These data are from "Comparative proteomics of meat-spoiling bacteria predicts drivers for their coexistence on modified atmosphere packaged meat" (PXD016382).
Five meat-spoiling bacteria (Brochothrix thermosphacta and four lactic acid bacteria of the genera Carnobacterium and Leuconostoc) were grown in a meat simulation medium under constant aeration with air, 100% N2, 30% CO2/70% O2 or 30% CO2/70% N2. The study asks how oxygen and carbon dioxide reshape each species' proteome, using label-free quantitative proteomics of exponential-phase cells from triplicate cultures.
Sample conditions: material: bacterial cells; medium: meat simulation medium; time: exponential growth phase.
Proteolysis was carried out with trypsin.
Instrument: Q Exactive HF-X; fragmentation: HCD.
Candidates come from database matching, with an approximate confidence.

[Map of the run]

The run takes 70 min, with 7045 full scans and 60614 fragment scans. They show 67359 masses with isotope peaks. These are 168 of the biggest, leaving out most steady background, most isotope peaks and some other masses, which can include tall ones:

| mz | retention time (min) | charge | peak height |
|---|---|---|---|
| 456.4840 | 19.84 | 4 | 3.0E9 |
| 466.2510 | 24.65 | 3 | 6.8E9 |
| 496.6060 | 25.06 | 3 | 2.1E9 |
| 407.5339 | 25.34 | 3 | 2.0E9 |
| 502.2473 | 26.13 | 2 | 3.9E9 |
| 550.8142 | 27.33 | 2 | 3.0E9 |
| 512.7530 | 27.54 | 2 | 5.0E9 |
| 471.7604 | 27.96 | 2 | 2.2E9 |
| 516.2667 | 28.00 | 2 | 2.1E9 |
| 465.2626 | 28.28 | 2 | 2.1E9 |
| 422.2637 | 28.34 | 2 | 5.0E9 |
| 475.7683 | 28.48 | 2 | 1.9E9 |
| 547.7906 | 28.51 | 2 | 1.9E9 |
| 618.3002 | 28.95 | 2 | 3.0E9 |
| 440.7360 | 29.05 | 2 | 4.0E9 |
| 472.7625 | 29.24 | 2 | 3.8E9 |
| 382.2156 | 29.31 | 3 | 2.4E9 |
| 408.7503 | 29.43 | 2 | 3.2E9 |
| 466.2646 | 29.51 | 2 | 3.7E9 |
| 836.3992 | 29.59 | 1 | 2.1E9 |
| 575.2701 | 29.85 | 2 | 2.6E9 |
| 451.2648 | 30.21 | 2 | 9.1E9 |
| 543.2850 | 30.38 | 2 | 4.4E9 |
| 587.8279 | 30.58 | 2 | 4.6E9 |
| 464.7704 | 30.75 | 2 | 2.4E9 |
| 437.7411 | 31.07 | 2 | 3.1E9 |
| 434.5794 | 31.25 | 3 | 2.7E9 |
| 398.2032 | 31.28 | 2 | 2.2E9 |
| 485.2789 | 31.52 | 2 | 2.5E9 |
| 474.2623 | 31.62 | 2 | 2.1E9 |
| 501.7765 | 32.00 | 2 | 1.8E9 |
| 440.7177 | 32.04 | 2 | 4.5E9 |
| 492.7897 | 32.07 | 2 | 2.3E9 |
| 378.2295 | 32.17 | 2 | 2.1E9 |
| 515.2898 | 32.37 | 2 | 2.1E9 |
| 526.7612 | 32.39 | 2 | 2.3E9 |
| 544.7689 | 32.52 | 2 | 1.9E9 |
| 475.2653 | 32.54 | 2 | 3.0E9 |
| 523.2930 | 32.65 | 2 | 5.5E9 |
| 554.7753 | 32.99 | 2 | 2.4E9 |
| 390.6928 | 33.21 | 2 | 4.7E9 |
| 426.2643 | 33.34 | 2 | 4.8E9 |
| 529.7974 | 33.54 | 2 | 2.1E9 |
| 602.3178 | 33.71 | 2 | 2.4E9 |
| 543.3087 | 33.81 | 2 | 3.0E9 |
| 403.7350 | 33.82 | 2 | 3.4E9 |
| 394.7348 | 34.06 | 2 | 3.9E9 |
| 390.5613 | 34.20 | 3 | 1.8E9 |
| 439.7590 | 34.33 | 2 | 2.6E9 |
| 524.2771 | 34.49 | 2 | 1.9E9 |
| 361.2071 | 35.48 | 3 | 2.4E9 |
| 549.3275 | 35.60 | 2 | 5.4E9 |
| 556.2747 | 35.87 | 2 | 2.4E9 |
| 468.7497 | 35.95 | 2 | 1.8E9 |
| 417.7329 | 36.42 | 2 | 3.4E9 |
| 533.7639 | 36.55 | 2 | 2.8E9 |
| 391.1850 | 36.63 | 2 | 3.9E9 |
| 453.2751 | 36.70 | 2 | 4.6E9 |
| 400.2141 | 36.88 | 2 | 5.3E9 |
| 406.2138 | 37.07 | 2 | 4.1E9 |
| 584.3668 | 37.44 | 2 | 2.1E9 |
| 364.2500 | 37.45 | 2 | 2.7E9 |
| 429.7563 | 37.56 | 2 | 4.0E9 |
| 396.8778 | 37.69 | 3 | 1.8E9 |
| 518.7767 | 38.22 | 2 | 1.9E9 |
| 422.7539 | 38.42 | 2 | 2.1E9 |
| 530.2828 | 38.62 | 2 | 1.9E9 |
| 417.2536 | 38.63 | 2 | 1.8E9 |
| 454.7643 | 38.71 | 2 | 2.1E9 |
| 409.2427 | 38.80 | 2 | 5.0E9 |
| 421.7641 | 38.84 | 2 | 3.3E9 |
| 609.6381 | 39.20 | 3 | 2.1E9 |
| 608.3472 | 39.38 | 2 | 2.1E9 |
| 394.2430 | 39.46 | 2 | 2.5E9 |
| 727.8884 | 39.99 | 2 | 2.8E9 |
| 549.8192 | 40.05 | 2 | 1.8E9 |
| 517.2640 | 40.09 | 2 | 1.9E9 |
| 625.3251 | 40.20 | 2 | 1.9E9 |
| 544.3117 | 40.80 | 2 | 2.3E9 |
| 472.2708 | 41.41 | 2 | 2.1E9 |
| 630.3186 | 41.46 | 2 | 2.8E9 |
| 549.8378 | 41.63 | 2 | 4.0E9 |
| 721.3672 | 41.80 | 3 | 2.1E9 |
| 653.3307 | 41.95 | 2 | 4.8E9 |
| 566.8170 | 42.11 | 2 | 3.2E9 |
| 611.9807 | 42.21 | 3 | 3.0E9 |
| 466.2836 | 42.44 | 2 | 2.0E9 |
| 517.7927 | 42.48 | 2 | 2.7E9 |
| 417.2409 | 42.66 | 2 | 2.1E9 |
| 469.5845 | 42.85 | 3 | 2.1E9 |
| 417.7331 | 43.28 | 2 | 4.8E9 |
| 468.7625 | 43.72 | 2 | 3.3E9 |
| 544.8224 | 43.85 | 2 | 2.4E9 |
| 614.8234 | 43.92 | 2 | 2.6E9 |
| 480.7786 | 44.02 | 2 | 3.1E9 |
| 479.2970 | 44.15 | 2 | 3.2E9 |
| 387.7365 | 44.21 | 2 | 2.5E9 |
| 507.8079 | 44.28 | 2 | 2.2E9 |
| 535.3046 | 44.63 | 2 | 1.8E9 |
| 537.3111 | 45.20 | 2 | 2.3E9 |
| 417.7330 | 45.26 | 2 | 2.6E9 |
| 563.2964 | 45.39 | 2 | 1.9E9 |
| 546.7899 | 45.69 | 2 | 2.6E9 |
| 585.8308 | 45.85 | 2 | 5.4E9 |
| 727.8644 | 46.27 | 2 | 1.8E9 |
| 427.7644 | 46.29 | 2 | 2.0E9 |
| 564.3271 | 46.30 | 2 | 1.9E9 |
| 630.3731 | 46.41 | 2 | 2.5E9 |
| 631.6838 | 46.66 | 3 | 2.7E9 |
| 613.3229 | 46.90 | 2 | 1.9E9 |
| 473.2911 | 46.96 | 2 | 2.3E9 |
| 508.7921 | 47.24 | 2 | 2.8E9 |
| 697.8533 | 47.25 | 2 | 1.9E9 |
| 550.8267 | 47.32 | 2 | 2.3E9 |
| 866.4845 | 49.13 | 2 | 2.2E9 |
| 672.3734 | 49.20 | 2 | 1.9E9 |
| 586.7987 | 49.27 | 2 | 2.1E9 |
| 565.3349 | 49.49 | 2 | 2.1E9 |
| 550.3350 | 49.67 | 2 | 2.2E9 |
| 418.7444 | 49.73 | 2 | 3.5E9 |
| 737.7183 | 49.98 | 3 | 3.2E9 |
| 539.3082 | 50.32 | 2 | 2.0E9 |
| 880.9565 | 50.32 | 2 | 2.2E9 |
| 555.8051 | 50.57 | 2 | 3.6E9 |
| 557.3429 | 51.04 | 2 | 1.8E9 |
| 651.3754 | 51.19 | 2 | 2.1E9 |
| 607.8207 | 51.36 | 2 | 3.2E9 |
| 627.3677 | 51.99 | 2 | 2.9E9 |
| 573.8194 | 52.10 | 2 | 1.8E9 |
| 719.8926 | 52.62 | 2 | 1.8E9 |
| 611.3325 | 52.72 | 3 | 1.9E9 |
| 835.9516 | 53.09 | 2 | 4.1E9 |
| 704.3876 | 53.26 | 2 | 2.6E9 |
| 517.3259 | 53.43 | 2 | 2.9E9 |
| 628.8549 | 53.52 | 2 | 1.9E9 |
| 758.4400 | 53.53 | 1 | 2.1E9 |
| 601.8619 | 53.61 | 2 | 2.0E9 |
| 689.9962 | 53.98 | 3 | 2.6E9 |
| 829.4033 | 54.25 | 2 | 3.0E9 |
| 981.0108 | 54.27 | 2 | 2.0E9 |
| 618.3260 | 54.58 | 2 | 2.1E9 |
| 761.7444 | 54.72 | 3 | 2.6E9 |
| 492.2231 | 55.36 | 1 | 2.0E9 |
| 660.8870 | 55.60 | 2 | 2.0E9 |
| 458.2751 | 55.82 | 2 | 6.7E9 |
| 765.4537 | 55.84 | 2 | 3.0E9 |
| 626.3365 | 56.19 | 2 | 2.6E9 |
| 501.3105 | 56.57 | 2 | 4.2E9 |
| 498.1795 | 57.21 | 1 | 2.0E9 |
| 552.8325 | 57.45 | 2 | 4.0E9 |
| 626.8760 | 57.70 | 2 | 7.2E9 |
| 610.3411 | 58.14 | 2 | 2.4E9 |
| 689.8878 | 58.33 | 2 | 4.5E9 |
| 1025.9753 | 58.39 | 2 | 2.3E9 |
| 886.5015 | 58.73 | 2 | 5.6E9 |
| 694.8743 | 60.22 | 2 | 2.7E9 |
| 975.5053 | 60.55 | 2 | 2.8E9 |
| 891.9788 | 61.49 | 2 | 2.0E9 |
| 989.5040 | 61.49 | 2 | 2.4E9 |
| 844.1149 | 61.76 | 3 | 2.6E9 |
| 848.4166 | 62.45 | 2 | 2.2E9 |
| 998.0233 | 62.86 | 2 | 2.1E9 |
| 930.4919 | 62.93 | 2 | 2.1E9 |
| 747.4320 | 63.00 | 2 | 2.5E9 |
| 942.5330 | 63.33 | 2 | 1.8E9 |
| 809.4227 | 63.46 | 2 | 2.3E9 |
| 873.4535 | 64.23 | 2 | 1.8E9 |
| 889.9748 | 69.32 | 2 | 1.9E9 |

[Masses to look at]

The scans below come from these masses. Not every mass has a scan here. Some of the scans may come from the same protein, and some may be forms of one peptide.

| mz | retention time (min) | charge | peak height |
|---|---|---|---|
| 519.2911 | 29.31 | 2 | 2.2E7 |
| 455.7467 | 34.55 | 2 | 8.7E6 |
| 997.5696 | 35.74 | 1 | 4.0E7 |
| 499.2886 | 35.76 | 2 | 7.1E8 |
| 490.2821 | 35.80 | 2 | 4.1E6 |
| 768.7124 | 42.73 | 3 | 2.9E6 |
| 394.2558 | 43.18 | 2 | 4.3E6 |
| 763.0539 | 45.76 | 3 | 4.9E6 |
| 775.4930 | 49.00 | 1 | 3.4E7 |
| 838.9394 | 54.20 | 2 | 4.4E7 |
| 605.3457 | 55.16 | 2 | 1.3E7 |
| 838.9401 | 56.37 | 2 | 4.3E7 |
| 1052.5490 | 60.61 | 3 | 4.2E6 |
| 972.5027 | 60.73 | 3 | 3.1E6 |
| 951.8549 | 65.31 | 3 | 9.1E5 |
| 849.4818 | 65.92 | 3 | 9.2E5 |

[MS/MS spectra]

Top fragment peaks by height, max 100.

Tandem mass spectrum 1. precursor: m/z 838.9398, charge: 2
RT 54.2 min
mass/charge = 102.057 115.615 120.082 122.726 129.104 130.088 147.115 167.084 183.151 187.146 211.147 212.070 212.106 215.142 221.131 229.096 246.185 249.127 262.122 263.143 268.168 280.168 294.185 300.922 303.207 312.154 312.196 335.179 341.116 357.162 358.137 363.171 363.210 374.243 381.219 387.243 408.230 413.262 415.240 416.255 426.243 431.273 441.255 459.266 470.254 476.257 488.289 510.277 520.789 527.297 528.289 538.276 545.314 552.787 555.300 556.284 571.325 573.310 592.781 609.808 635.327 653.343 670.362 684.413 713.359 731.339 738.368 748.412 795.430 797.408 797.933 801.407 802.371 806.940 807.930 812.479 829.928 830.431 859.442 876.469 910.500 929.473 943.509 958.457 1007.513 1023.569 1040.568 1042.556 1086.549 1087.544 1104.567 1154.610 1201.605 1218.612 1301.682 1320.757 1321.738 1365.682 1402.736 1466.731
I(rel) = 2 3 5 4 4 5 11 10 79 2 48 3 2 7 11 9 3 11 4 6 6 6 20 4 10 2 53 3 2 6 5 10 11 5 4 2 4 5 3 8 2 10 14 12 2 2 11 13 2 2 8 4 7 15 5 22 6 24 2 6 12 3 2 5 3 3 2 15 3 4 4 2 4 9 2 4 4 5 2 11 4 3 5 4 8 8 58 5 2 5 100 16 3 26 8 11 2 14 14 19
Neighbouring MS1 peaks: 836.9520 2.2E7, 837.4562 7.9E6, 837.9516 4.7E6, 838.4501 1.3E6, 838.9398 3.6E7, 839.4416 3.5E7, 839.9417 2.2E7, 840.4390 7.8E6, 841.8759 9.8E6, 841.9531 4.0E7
Top hit: PITFNPMQLM[Oxidation]NAGVK
Confidence: 0.99
Peak labels:
- 120.08: imm. F
- 129.10: y1-H2O
- 130.09: y1-NH3
- 147.12: y1
- 183.15: a2
- 187.15: int. IT-CO
- 211.15: b2
- 212.11: int. NP
- 215.14: int. IT
- 221.13: int. TF-CO
- 246.19: y2
- 249.13: int. TF
- 262.12: int. FN
- 294.19: b3-H2O
- 303.21: y3
- 312.20: b3
- 357.16: int. PMQ
- 363.17: int. TFN
- 374.24: y4
- 431.27: a4
- 441.26: b4-H2O
- 459.27: b4
- 476.26: int. ITFN
- 488.29: y5
- 520.79: y10-CH4SO^2+
- 545.31: a5
- 552.79: y10^2+
- 555.30: b5-H2O
- 556.28: b5-NH3
- 571.33: y6-CH4SO
- 573.31: b5
- 609.81: y11^2+
- 635.33: y6
- 653.34: b6-NH3
- 670.36: b6
- 684.41: y7-CH4SO
- 748.41: y7
- 801.41: b7
- 806.94: precursor-CH4SO^2+
- 829.93: precursor-H2O^2+
- 830.43: precursor-NH3^2+
- 859.44: y8-NH3
- 876.47: y8
- 929.47: b8
- 943.51: y9-CH4SO
- 1007.51: y9
- 1040.57: y10-CH4SO
- 1042.56: b9
- 1087.54: y10-NH3
- 1104.57: y10
- 1154.61: y11-CH4SO
- 1218.61: y11
- 1301.68: y12-CH4SO
- 1365.68: y12
- 1402.74: y13-CH4SO
- 1466.73: y13

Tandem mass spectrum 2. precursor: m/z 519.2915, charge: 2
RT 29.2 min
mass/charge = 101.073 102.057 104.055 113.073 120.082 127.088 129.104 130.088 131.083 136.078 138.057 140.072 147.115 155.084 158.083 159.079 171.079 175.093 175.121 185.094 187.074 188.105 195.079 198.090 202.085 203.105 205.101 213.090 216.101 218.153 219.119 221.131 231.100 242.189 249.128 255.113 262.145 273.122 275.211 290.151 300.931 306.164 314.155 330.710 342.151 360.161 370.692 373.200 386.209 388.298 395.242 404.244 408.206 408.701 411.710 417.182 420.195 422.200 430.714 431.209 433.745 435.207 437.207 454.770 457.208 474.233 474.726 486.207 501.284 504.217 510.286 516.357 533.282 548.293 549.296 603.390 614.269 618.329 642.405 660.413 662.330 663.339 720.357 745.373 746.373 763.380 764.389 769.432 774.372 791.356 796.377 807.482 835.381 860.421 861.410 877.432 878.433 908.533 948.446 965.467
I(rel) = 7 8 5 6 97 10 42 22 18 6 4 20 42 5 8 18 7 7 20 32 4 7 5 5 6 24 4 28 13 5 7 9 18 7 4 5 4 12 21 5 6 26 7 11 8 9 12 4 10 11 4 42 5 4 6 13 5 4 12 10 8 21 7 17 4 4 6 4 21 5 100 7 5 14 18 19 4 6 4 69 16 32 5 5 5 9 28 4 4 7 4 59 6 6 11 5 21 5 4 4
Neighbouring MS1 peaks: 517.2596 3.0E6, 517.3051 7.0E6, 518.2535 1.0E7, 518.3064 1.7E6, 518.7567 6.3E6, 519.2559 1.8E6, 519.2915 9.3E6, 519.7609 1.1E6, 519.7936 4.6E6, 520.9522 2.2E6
Top hit: ETFGSQLKK
Confidence: 0.99
Peak labels:
- 101.07: imm. Q
- 102.06: a1
- 120.08: imm. F
- 129.10: y1-H2O
- 130.09: y1-NH3
- 147.12: y1
- 188.11: int. SQ-CO
- 198.09: int. SQ-H2O
- 203.11: a2
- 205.10: int. FG
- 213.09: b2-H2O
- 216.10: int. SQ
- 221.13: int. TF-CO
- 231.10: b2
- 242.19: int. LK
- 249.13: int. TF
- 275.21: y2
- 330.71: y6^2+
- 360.16: b3-H2O
- 386.21: int. GSQL
- 388.30: y3
- 395.24: y7-H2O^2+
- 404.24: y7^2+
- 417.18: b4-H2O
- 420.20: int. FGSQ
- 454.77: y8^2+
- 504.22: b5-H2O
- 510.29: precursor-H2O^2+
- 516.36: y4
- 603.39: y5
- 642.41: y6-H2O
- 660.41: y6
- 807.48: y7
- 908.53: y8
Apparently also in the isolation window: ASNTNIEMR (2+), giving b2 159.08, y1 175.12, b3 273.12, y2 306.16, y3 435.21, y4 548.29, y7 877.43

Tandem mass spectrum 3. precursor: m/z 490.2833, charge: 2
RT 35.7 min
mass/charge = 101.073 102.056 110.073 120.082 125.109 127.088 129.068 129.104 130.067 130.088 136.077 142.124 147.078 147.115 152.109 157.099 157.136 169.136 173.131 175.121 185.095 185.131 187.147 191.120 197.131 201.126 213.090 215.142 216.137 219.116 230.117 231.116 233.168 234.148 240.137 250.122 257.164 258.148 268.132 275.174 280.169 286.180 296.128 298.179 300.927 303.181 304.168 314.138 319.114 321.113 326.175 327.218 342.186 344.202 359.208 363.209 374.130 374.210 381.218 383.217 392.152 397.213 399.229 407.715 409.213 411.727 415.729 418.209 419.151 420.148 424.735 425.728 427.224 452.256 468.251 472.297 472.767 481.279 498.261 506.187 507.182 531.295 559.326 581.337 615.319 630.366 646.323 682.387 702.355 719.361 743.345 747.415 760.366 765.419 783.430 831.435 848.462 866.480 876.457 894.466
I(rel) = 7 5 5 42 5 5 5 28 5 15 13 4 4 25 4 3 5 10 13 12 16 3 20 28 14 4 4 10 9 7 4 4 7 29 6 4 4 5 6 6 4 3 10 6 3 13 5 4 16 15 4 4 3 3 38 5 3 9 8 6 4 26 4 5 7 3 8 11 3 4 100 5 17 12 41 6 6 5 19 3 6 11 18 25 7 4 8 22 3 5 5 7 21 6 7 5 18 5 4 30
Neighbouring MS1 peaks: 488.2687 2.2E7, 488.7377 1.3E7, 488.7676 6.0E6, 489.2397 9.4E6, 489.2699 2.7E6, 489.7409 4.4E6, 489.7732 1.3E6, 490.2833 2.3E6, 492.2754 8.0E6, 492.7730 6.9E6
Top hit: LTT[Dehydrated]TIAYSK
Confidence: 0.85
Peak labels:
- 129.10: y1-H2O
- 130.09: y1-NH3
- 136.08: imm. Y
- 147.12: y1
- 187.15: a2
- 197.13: b2-H2O
- 215.14: b2
- 216.14: y2-H2O
- 234.15: y2
- 280.17: b3-H2O
- 286.18: int. TIA
- 298.18: b3
- 374.21: y7-H2O^2+
- 381.22: b4-H2O
- 383.22: y7^2+
- 397.21: y3
- 399.23: b4
- 424.74: y8-H2O^2+
- 468.25: y4
- 481.28: precursor-H2O^2+
- 581.34: y5
- 682.39: y6
- 747.42: y7-H2O
- 765.42: y7
- 848.46: y8-H2O
- 866.48: y8

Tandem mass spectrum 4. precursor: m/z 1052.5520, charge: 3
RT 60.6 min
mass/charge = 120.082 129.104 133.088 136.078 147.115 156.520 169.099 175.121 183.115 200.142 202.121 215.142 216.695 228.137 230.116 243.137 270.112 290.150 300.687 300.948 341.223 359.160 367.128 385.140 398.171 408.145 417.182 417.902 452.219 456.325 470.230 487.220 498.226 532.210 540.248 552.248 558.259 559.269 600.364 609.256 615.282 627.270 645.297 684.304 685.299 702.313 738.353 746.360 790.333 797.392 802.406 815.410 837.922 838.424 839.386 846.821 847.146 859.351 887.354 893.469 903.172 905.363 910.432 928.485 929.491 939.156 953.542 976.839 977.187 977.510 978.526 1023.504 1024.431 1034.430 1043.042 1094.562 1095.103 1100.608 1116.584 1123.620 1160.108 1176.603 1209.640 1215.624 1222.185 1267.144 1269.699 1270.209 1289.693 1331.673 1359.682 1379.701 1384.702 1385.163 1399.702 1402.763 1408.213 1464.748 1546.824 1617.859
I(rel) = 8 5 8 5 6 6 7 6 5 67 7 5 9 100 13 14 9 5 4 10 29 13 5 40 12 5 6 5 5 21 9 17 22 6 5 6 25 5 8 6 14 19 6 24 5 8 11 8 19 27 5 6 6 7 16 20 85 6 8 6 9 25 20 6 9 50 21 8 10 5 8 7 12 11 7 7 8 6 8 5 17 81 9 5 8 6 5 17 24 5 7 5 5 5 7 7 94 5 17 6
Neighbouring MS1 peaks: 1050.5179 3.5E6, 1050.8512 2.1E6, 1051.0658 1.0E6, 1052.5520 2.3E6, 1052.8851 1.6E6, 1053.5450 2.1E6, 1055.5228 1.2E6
Top hit: NIIPGGADVSFEVAGVQPTFEQAIDATRPR
Confidence: 0.90
Peak labels:
- 120.08: imm. F
- 175.12: y1
- 200.14: a2
- 228.14: b2
- 300.69: y5^2+
- 341.22: b3
- 398.17: int. PGGAD
- 600.36: y5
- 815.41: y14^2+
- 893.47: y16^2+
- 976.84: y28^3+
- 978.53: y18^2+
- 1043.04: y19^2+
- 1116.58: y20^2+
- 1160.11: y21^2+
- 1209.64: y22^2+
- 1267.14: y23^2+
- 1359.68: y26^2+
- 1399.70: y27-NH3^2+
- 1408.21: y27^2+
- 1464.75: y28^2+

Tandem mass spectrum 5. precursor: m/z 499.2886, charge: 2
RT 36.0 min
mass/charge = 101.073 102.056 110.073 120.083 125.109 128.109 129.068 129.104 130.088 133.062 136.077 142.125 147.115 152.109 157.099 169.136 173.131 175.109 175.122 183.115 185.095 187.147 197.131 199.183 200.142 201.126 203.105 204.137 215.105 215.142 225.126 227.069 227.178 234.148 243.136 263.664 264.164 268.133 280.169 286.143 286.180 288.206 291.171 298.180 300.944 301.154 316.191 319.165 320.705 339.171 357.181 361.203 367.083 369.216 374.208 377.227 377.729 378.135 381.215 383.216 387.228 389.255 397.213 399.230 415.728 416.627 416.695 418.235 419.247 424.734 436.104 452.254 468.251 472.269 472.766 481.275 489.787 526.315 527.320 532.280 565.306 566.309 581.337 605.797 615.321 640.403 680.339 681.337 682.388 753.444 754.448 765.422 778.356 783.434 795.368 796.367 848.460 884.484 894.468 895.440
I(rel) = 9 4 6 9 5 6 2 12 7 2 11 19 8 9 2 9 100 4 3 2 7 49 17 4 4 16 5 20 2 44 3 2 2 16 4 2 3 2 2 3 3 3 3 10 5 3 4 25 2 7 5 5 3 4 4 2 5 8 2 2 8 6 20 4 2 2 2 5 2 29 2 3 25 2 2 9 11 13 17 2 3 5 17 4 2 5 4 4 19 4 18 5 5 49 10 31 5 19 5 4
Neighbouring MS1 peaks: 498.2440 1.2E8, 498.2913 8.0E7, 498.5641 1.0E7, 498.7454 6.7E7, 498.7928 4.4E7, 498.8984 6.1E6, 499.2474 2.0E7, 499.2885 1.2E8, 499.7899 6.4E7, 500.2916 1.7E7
Compared with scan 3, the neutral mass is about 18.01 Da heavier. The peaks in common include that scan's b2, y1, y2, y3, y4, y5 and y6. Moved by the same mass: that scan's b3 to 316.19, y7 to 783.43, y8 to 884.48.
Top hit: LTTTIAYSK
Confidence: 0.99
Peak labels:
- 129.10: y1-H2O
- 130.09: y1-NH3
- 136.08: imm. Y
- 147.12: y1
- 187.15: a2
- 197.13: b2-H2O
- 215.14: b2
- 234.15: y2
- 286.18: int. TIA
- 291.17: y5^2+
- 298.18: b3-H2O
- 316.19: b3
- 383.22: y7-H2O^2+
- 387.23: int. TTIA
- 397.21: y3
- 399.23: b4-H2O
- 468.25: y4
- 581.34: y5
- 682.39: y6
- 765.42: y7-H2O
- 783.43: y7
- 884.48: y8

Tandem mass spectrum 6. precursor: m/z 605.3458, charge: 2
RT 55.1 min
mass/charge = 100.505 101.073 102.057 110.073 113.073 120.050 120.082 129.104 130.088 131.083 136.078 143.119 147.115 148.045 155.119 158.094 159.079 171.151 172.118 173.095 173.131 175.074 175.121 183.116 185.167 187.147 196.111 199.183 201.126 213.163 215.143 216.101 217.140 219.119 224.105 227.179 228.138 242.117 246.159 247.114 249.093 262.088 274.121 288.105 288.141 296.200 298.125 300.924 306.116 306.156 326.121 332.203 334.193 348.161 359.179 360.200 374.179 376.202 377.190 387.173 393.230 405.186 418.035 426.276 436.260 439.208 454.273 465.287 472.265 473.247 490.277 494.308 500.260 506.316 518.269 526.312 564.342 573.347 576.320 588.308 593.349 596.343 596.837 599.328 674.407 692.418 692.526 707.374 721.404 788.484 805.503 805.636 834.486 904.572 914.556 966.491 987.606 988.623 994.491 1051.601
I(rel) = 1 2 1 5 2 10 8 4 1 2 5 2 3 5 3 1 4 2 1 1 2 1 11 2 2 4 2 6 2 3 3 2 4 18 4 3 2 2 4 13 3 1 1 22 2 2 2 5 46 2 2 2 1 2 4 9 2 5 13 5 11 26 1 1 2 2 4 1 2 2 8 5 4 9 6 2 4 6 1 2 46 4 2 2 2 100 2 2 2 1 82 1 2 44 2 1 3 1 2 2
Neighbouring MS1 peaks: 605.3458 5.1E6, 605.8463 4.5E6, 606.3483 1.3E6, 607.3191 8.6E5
Top hit: GTM[Oxidation]VIVSIFAR
Confidence: 0.99
Peak labels:
- 120.08: imm. F
- 131.08: a2
- 158.09: y1-NH3
- 159.08: b2
- 173.13: int. SI-CO
- 175.12: y1
- 183.12: int. SI-H2O
- 185.17: int. VI-CO
- 201.13: int. SI
- 213.16: int. VI
- 219.12: int. M[Oxidation]V-CO
- 242.12: b3-CH4SO
- 246.16: y2
- 247.11: int. M[Oxidation]V
- 249.09: int. TM[Oxidation]
- 288.11: b3-H2O
- 306.12: b3
- 332.20: int. IFA
- 348.16: int. TM[Oxidation]V
- 360.20: int. M[Oxidation]VI
- 376.20: y3-NH3
- 377.19: a4
- 387.17: b4-H2O
- 393.23: y3
- 405.19: b4
- 454.27: b5-CH4SO
- 490.28: a5
- 494.31: y9-CH4SO^2+
- 500.26: b5-H2O
- 506.32: y4
- 518.27: b5
- 526.31: y9^2+
- 573.35: precursor-CH4SO^2+
- 576.32: y5-NH3
- 593.35: y5
- 596.34: precursor-H2O^2+
- 596.84: precursor-NH3^2+
- 599.33: b6-H2O
- 674.41: y6-H2O
- 692.42: y6
- 788.48: y7-NH3
- 805.50: y7
- 904.57: y8
- 987.61: y9-CH4SO
- 1051.60: y9

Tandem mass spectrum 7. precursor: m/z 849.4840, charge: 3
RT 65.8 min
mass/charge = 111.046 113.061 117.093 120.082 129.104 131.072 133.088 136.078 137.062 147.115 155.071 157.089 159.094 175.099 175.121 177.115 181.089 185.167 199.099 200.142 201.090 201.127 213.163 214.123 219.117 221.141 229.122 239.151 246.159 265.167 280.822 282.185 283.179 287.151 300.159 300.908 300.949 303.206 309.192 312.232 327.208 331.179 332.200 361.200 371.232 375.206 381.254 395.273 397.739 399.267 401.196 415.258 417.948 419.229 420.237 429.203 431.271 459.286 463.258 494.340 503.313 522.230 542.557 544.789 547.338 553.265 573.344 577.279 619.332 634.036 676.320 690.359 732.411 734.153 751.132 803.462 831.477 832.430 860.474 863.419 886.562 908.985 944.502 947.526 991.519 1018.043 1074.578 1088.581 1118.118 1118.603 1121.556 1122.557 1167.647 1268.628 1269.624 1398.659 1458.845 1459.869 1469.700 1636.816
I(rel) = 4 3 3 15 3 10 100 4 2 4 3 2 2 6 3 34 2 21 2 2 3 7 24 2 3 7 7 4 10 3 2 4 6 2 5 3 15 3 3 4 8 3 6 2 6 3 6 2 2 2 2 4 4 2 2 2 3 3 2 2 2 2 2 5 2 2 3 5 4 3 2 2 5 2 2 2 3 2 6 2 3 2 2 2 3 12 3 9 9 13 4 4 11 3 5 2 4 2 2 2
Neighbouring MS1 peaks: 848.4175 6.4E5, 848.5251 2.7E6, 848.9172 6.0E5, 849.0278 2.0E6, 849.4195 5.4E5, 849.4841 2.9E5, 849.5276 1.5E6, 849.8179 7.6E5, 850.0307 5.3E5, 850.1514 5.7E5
Top hit: VIVSIFARPITFNPMQLMNAGVK
Confidence: 0.99
Peak labels:
- 120.08: imm. F
- 129.10: y1-H2O
- 147.12: y1
- 185.17: a2
- 213.16: b2
- 303.21: y3
- 312.23: b3
- 332.20: int. IFA
- 381.25: b4-H2O
- 399.27: b4
- 494.34: b5-H2O
- 544.79: y10^2+
- 619.33: y6
- 732.41: y7
- 860.47: y8
- 886.56: b8
- 908.99: y16^2+
- 944.50: y17^2+
- 991.52: y9
- 1018.04: y18^2+
- 1074.58: y19^2+
- 1088.58: y10
- 1118.12: y20^2+
- 1167.65: y21^2+
- 1458.85: b13

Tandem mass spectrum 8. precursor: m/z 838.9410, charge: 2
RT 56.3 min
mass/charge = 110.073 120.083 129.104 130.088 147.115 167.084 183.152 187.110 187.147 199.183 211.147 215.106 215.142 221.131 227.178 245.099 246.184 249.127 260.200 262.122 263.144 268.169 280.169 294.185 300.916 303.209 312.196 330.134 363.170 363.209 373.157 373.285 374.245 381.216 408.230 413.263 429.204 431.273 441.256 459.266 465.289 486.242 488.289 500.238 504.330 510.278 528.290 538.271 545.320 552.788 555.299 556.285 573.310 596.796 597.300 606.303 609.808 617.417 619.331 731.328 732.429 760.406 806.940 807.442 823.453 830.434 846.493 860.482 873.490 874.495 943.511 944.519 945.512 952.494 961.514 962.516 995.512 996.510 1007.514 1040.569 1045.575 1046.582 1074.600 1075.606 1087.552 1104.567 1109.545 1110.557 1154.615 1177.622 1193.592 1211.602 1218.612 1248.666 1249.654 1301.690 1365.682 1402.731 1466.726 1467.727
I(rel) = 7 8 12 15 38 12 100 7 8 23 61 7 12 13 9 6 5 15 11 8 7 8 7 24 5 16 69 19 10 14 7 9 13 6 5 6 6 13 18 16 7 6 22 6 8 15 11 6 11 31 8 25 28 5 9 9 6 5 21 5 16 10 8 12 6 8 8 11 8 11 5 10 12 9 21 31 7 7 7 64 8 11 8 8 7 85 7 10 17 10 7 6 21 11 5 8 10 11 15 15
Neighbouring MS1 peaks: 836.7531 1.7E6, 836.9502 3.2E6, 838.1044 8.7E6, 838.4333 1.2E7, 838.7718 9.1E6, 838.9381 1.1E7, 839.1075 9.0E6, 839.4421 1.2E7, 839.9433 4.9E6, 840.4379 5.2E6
Same precursor as scan 1, but 2 min later. A modification may sit on another residue here, which would move the fragments between the two sites. The peaks in common include that scan's y5, y9, y10, y10^2+, y11, y11^2+, y12 and y13.
Top hit: PITFNPM[Oxidation]QLMNAGVK
Confidence: 0.99
Peak labels:
- 120.08: imm. F
- 129.10: y1-H2O
- 130.09: y1-NH3
- 147.12: y1
- 183.15: a2
- 187.15: int. IT-CO
- 211.15: b2
- 215.14: int. IT
- 221.13: int. TF-CO
- 245.10: int. PM[Oxidation]
- 246.18: y2
- 249.13: int. TF
- 262.12: int. FN
- 294.19: b3-H2O
- 303.21: y3
- 312.20: b3
- 363.17: int. TFN
- 373.16: int. PM[Oxidation]Q
- 374.25: y4
- 431.27: a4
- 441.26: b4-H2O
- 459.27: b4
- 486.24: int. PM[Oxidation]QL
- 488.29: y5
- 552.79: y10^2+
- 555.30: b5-H2O
- 556.29: b5-NH3
- 573.31: b5
- 609.81: y11^2+
- 619.33: y6
- 731.33: int. PM[Oxidation]QLMN
- 806.94: precursor-CH4SO^2+
- 807.44: precursor-CH4SO^2+ 13C
- 830.43: precursor-NH3^2+
- 860.48: y8
- 943.51: y9-CH4SO
- 1007.51: y9
- 1040.57: y10-CH4SO
- 1104.57: y10
- 1154.62: y11-CH4SO
- 1218.61: y11
- 1301.69: y12-CH4SO
- 1365.68: y12
- 1402.73: y13-CH4SO
- 1466.73: y13
- 1467.73: y13 13C

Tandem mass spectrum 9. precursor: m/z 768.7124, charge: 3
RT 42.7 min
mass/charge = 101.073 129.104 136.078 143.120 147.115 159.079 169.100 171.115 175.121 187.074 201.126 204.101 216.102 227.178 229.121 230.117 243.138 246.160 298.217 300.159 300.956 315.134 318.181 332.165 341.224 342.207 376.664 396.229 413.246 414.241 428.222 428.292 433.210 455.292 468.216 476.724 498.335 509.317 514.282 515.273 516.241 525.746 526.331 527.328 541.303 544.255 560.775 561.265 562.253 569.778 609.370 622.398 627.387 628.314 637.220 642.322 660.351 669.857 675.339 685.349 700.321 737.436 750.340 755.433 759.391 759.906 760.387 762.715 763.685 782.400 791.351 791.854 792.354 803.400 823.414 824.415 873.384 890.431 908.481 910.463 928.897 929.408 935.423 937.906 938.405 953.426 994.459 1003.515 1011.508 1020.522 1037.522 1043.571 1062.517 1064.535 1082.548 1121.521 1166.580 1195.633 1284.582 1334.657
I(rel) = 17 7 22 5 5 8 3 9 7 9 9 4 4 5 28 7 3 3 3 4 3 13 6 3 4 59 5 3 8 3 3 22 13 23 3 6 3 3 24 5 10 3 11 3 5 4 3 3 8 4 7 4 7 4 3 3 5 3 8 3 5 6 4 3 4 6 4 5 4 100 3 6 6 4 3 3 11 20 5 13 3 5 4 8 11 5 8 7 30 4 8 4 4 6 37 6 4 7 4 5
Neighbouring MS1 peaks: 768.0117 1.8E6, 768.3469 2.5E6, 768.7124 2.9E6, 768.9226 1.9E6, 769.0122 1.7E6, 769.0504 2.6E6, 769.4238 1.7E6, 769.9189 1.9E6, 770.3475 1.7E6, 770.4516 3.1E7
Top hit: QTAM[Oxidation]QGHISPAYLSQIEN[Deamidated]GNK
Confidence: 0.95
Peak labels:
- 101.07: a1
- 129.10: y1-H2O
- 136.08: imm. Y
- 147.12: y1
- 230.12: b2
- 318.18: y3
- 332.17: int. PAY
- 376.66: b7-H2O^2+
- 433.21: y4
- 476.72: b9-H2O^2+
- 525.75: b10-NH3^2+
- 560.78: b11-H2O^2+
- 561.27: b11-NH3^2+
- 562.25: y5
- 569.78: b11^2+
- 675.34: y6
- 759.39: y14-NH3^2+
- 762.72: precursor-H2O^3+
- 803.40: y7
- 890.43: y8
- 953.43: b9-NH3
- 1003.52: y9
- 1121.52: b11-NH3
- 1166.58: y10
- 1284.58: b12-NH3

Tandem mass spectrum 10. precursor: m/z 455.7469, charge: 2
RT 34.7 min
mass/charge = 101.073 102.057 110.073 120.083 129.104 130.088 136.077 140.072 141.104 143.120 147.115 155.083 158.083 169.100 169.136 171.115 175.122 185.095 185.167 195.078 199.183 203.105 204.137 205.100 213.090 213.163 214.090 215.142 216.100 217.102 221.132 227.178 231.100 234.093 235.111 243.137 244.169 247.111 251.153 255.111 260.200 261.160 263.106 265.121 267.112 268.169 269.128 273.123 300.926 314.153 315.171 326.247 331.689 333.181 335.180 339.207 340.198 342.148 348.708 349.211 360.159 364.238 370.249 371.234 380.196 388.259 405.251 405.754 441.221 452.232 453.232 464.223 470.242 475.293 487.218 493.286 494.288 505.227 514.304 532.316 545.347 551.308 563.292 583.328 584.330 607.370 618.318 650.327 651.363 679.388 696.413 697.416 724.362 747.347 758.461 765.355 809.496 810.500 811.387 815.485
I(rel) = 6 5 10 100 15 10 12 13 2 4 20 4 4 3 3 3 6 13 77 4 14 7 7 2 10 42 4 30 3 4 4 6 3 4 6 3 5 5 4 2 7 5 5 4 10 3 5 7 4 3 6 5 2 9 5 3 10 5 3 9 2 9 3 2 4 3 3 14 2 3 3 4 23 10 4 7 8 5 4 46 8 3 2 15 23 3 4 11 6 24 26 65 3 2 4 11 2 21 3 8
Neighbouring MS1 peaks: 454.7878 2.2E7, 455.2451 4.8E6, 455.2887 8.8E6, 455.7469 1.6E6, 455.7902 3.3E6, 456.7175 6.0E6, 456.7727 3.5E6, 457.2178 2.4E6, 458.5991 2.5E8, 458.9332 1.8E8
Top hit: ETFGSQLK isolated at M+1
Confidence: 0.99
Peak labels:
- 101.07: imm. Q
- 102.06: a1
- 120.08: imm. F
- 129.10: y1-H2O
- 130.09: y1-NH3
- 147.12: y1
- 203.11: a2
- 213.09: b2-H2O
- 231.10: b2
- 255.11: int. GSQ-H2O
- 260.20: y2
- 273.12: int. GSQ
- 340.20: y6^2+
- 360.16: b3-H2O
- 370.25: y3-H2O
- 371.23: y3-NH3
- 388.26: y3
- 475.29: y4
- 514.30: y5-H2O
- 532.32: y5
- 679.39: y6

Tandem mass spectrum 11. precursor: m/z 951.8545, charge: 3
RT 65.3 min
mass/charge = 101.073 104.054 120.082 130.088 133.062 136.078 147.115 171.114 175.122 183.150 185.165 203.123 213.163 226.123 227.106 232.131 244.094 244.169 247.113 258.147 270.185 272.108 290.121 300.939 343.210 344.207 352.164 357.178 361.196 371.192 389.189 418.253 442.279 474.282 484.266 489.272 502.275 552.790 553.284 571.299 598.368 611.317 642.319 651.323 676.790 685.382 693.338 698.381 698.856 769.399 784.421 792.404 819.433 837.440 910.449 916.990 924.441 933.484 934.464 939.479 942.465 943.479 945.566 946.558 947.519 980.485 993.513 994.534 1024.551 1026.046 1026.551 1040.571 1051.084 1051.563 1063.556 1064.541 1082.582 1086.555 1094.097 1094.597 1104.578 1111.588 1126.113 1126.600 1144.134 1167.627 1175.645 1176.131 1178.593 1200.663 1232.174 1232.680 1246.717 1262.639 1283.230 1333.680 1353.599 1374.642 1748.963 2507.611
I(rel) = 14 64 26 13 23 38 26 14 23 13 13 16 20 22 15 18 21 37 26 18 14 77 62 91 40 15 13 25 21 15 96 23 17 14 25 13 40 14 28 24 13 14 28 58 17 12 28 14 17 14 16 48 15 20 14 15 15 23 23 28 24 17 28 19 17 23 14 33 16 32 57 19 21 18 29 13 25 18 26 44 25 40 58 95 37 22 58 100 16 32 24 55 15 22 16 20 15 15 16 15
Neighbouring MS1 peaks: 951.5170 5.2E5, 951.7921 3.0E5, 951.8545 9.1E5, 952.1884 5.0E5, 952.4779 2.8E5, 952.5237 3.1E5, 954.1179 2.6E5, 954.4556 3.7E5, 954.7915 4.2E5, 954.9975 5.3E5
Top hit: GTMVIVSIFARPITFNPMQLM[Oxidation]NAGVK isolated at M+2
Confidence: 0.55
Next best: GTMVIVSIFARPITFNPM[Oxidation]QLMNAGVK isolated at M+2 (0.30)
Peak labels, assuming the first:
- 101.07: imm. Q
- 104.05: imm. M
- 120.08: imm. F
- 130.09: y1-NH3
- 147.12: y1
- 272.11: b3-H2O
- 290.12: b3
- 344.21: int. MVI
- 361.20: a4
- 389.19: b4
- 474.28: a5
- 484.27: b5-H2O
- 502.28: b5
- 552.79: y10^2+
- 916.99: y16^2+
- 1026.05: y18^2+
- 1026.55: y18^2+ 13C
- 1040.57: y10-CH4SO
- 1082.58: y19^2+
- 1094.10: y20-CH4SO^2+
- 1094.60: y20-CH4SO^2+ 13C
- 1104.58: y10
- 1126.11: y20^2+
- 1175.65: y21^2+
- 1232.17: y22^2+
- 1232.68: y22^2+ 13C

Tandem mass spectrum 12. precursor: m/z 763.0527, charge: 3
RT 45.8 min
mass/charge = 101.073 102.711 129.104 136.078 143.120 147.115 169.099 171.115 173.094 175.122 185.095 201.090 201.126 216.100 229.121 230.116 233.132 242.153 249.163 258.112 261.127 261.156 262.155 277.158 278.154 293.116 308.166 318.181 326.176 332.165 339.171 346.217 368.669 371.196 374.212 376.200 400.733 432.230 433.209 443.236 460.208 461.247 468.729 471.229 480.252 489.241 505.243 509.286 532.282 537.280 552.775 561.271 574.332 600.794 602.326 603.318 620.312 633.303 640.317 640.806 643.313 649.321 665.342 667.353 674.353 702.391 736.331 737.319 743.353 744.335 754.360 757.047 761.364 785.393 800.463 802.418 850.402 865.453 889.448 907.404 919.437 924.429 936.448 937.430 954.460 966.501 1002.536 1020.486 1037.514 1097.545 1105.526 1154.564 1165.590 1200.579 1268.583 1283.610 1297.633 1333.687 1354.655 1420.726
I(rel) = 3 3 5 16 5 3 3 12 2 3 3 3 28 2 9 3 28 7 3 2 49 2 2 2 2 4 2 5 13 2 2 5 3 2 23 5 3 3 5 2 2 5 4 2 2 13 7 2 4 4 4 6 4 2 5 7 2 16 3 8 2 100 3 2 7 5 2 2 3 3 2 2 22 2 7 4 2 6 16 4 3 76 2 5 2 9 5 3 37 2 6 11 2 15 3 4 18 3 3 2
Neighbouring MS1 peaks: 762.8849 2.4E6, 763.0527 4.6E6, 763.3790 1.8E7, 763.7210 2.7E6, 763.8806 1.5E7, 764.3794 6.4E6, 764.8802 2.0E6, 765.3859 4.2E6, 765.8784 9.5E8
Relative to scan 9, this peptide measures about 16.98 Da lighter. Recurring here: that scan's b2, y1 and y3.
Top hit: QTAMQGHISPAYLSQIENGNK
Confidence: 0.99
Peak labels:
- 101.07: a1
- 129.10: y1-H2O
- 136.08: imm. Y
- 147.12: y1
- 230.12: b2
- 261.16: y2
- 318.18: y3
- 368.67: b7-H2O^2+
- 432.23: y4
- 468.73: b9-H2O^2+
- 552.78: b11-H2O^2+
- 561.27: y5
- 643.31: b12^2+
- 667.35: y12^2+
- 674.35: y6
- 736.33: b7-H2O
- 737.32: b7-NH3
- 757.05: precursor-H2O^3+
- 785.39: y7-NH3
- 802.42: y7
- 850.40: b8-NH3
- 889.45: y8
- 936.45: b9-H2O
- 937.43: b9-NH3
- 954.46: b9
- 1002.54: y9
- 1105.53: b11-NH3
- 1165.59: y10
- 1268.58: b12-NH3
- 1333.69: y12
- 1420.73: y13
Apparently also in the isolation window: DLPYIYQQENSR (2+), giving y1 175.12, b2 229.12, y2 262.16, b3 326.18, y3 376.20, b4 489.24, y4 505.24, b5 602.33, y5 633.30, y6 761.36, y7 924.43, y8 1037.51, y9 1200.58, y10 1297.63

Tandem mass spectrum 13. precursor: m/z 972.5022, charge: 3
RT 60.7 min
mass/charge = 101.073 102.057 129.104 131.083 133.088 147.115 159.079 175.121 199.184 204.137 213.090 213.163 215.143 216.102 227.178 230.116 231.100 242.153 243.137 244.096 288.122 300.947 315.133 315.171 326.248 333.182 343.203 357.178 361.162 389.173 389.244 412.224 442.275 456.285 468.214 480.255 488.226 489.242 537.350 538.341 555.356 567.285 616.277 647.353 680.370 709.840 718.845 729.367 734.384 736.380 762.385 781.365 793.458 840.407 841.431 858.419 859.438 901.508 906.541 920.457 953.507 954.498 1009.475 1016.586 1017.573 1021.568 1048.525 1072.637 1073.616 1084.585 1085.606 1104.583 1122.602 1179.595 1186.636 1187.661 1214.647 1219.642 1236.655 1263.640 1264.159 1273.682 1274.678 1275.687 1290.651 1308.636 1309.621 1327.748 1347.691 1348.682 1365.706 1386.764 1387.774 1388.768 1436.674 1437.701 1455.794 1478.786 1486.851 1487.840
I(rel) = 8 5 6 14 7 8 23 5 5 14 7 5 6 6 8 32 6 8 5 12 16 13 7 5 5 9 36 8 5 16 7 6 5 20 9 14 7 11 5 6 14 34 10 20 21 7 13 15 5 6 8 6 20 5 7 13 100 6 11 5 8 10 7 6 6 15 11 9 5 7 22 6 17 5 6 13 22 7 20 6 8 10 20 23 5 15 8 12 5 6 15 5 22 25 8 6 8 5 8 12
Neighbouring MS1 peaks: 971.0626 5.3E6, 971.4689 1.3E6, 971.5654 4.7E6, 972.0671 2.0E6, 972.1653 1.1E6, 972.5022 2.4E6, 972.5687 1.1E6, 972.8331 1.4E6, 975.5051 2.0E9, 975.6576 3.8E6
Top hit: SAETPSAHIDLGEQLENTDILLSFEGK isolated at M+1
Confidence: 0.99
Peak labels:
- 101.07: imm. Q
- 102.06: imm. E
- 129.10: y1-H2O
- 131.08: a2
- 147.12: y1
- 159.08: b2
- 204.14: y2
- 288.12: b3
- 315.13: int. GEQ
- 315.17: y3-H2O
- 333.18: y3
- 389.17: b4
- 468.21: b5-H2O
- 480.26: y4
- 567.29: y5
- 680.37: y6
- 709.84: b14-H2O^2+
- 718.85: b14^2+
- 781.37: b8
- 793.46: y7
- 859.44: y15-H2O^2+
- 906.54: y8
- 953.51: y17^2+
- 1009.48: b10
- 1021.57: y9
- 1219.64: y11-NH3
- 1236.66: y11
- 1308.64: b13
- 1347.69: y12-H2O
- 1348.68: y12-NH3
- 1365.71: y12
- 1436.67: b14
- 1478.79: y13

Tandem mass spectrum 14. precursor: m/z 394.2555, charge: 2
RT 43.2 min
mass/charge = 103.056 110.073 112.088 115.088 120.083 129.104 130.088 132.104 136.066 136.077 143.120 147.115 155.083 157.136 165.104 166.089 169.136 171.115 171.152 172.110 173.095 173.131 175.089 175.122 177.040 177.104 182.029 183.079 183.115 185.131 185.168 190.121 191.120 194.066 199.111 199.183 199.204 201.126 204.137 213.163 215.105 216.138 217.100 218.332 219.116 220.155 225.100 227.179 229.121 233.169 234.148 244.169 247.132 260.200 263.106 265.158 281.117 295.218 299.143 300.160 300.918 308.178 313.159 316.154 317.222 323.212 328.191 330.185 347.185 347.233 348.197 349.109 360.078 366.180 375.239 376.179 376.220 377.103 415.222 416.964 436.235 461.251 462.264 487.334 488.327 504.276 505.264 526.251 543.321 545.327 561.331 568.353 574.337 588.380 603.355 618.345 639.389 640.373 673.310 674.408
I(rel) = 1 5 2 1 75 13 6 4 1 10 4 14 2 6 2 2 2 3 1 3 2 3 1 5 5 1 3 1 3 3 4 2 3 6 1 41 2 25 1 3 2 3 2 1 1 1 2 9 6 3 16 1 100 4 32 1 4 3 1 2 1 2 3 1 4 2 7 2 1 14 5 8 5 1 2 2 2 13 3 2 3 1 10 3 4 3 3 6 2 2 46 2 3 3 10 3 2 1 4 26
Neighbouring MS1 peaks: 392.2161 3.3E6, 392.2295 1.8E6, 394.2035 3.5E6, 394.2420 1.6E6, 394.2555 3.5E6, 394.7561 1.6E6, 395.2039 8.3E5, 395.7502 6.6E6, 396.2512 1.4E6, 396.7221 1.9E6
Top hit: IIVDLSK
Confidence: 0.95
Peak labels:
- 129.10: y1-H2O
- 130.09: y1-NH3
- 147.12: y1
- 199.18: a2
- 216.14: y2-H2O
- 227.18: b2
- 234.15: y2
- 316.15: int. DLS
- 328.19: int. IVD
- 347.23: y3
- 415.22: int. VDLS
- 462.26: y4
- 543.32: y5-H2O
- 561.33: y5

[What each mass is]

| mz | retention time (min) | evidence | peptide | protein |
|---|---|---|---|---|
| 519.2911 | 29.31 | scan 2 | ETFGSQLKK | Helix-turn-helix transcriptional regulator (A0A9Q3SU29) |
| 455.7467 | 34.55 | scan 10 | ETFGSQLK isolated at M+1 | Helix-turn-helix transcriptional regulator (A0A9Q3SU29) |
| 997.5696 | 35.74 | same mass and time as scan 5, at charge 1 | LTTTIAYSK | 2,3-butanediol dehydrogenase (A0A9Q3SY21) |
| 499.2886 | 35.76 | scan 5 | LTTTIAYSK | 2,3-butanediol dehydrogenase (A0A9Q3SY21) |
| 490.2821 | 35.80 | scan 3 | LTT[Dehydrated]TIAYSK | 2,3-butanediol dehydrogenase (A0A9Q3SY21) |
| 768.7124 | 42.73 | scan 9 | QTAM[Oxidation]QGHISPAYLSQIEN[Deamidated]GNK | Helix-turn-helix transcriptional regulator (A0A9Q3SU29) |
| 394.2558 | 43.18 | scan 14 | IIVDLSK | 2,3-butanediol dehydrogenase (A0A9Q3SY21) |
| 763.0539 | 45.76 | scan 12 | QTAMQGHISPAYLSQIENGNK | Helix-turn-helix transcriptional regulator (A0A9Q3SU29) |
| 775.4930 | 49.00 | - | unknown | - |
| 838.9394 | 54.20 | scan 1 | PITFNPMQLM[Oxidation]NAGVK | 2,3-butanediol dehydrogenase (A0A9Q3SY21) |
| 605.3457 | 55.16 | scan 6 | GTM[Oxidation]VIVSIFAR | 2,3-butanediol dehydrogenase (A0A9Q3SY21) |
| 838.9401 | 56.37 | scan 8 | PITFNPM[Oxidation]QLMNAGVK | 2,3-butanediol dehydrogenase (A0A9Q3SY21) |
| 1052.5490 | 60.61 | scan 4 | NIIPGGADVSFEVAGVQPTFEQAIDATRPR | 2,3-butanediol dehydrogenase (A0A9Q3SY21) |
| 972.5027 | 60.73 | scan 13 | SAETPSAHIDLGEQLENTDILLSFEGK isolated at M+1 | Helix-turn-helix transcriptional regulator (A0A9Q3SU29) |
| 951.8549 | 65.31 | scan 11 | GTMVIVSIFARPITFNPMQLM[Oxidation]NAGVK isolated at M+2 (site uncertain) | 2,3-butanediol dehydrogenase (A0A9Q3SY21) |
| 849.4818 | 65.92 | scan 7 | VIVSIFARPITFNPMQLMNAGVK | 2,3-butanediol dehydrogenase (A0A9Q3SY21) |

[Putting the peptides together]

- Scans 1, 3, 4, 5, 6, 7, 8, 11 and 14: 7 peptides of 2,3-butanediol dehydrogenase (C122C_1779, A0A9Q3SY21). These scans cover residues 231-295 and 342-348 of its 348 residues.
- Scans 2, 9, 10, 12 and 13: 4 peptides of Helix-turn-helix transcriptional regulator (C122C_1467, A0A9Q3SU29). These scans cover residues 5-13, 24-44 and 77-103 of its 126 residues.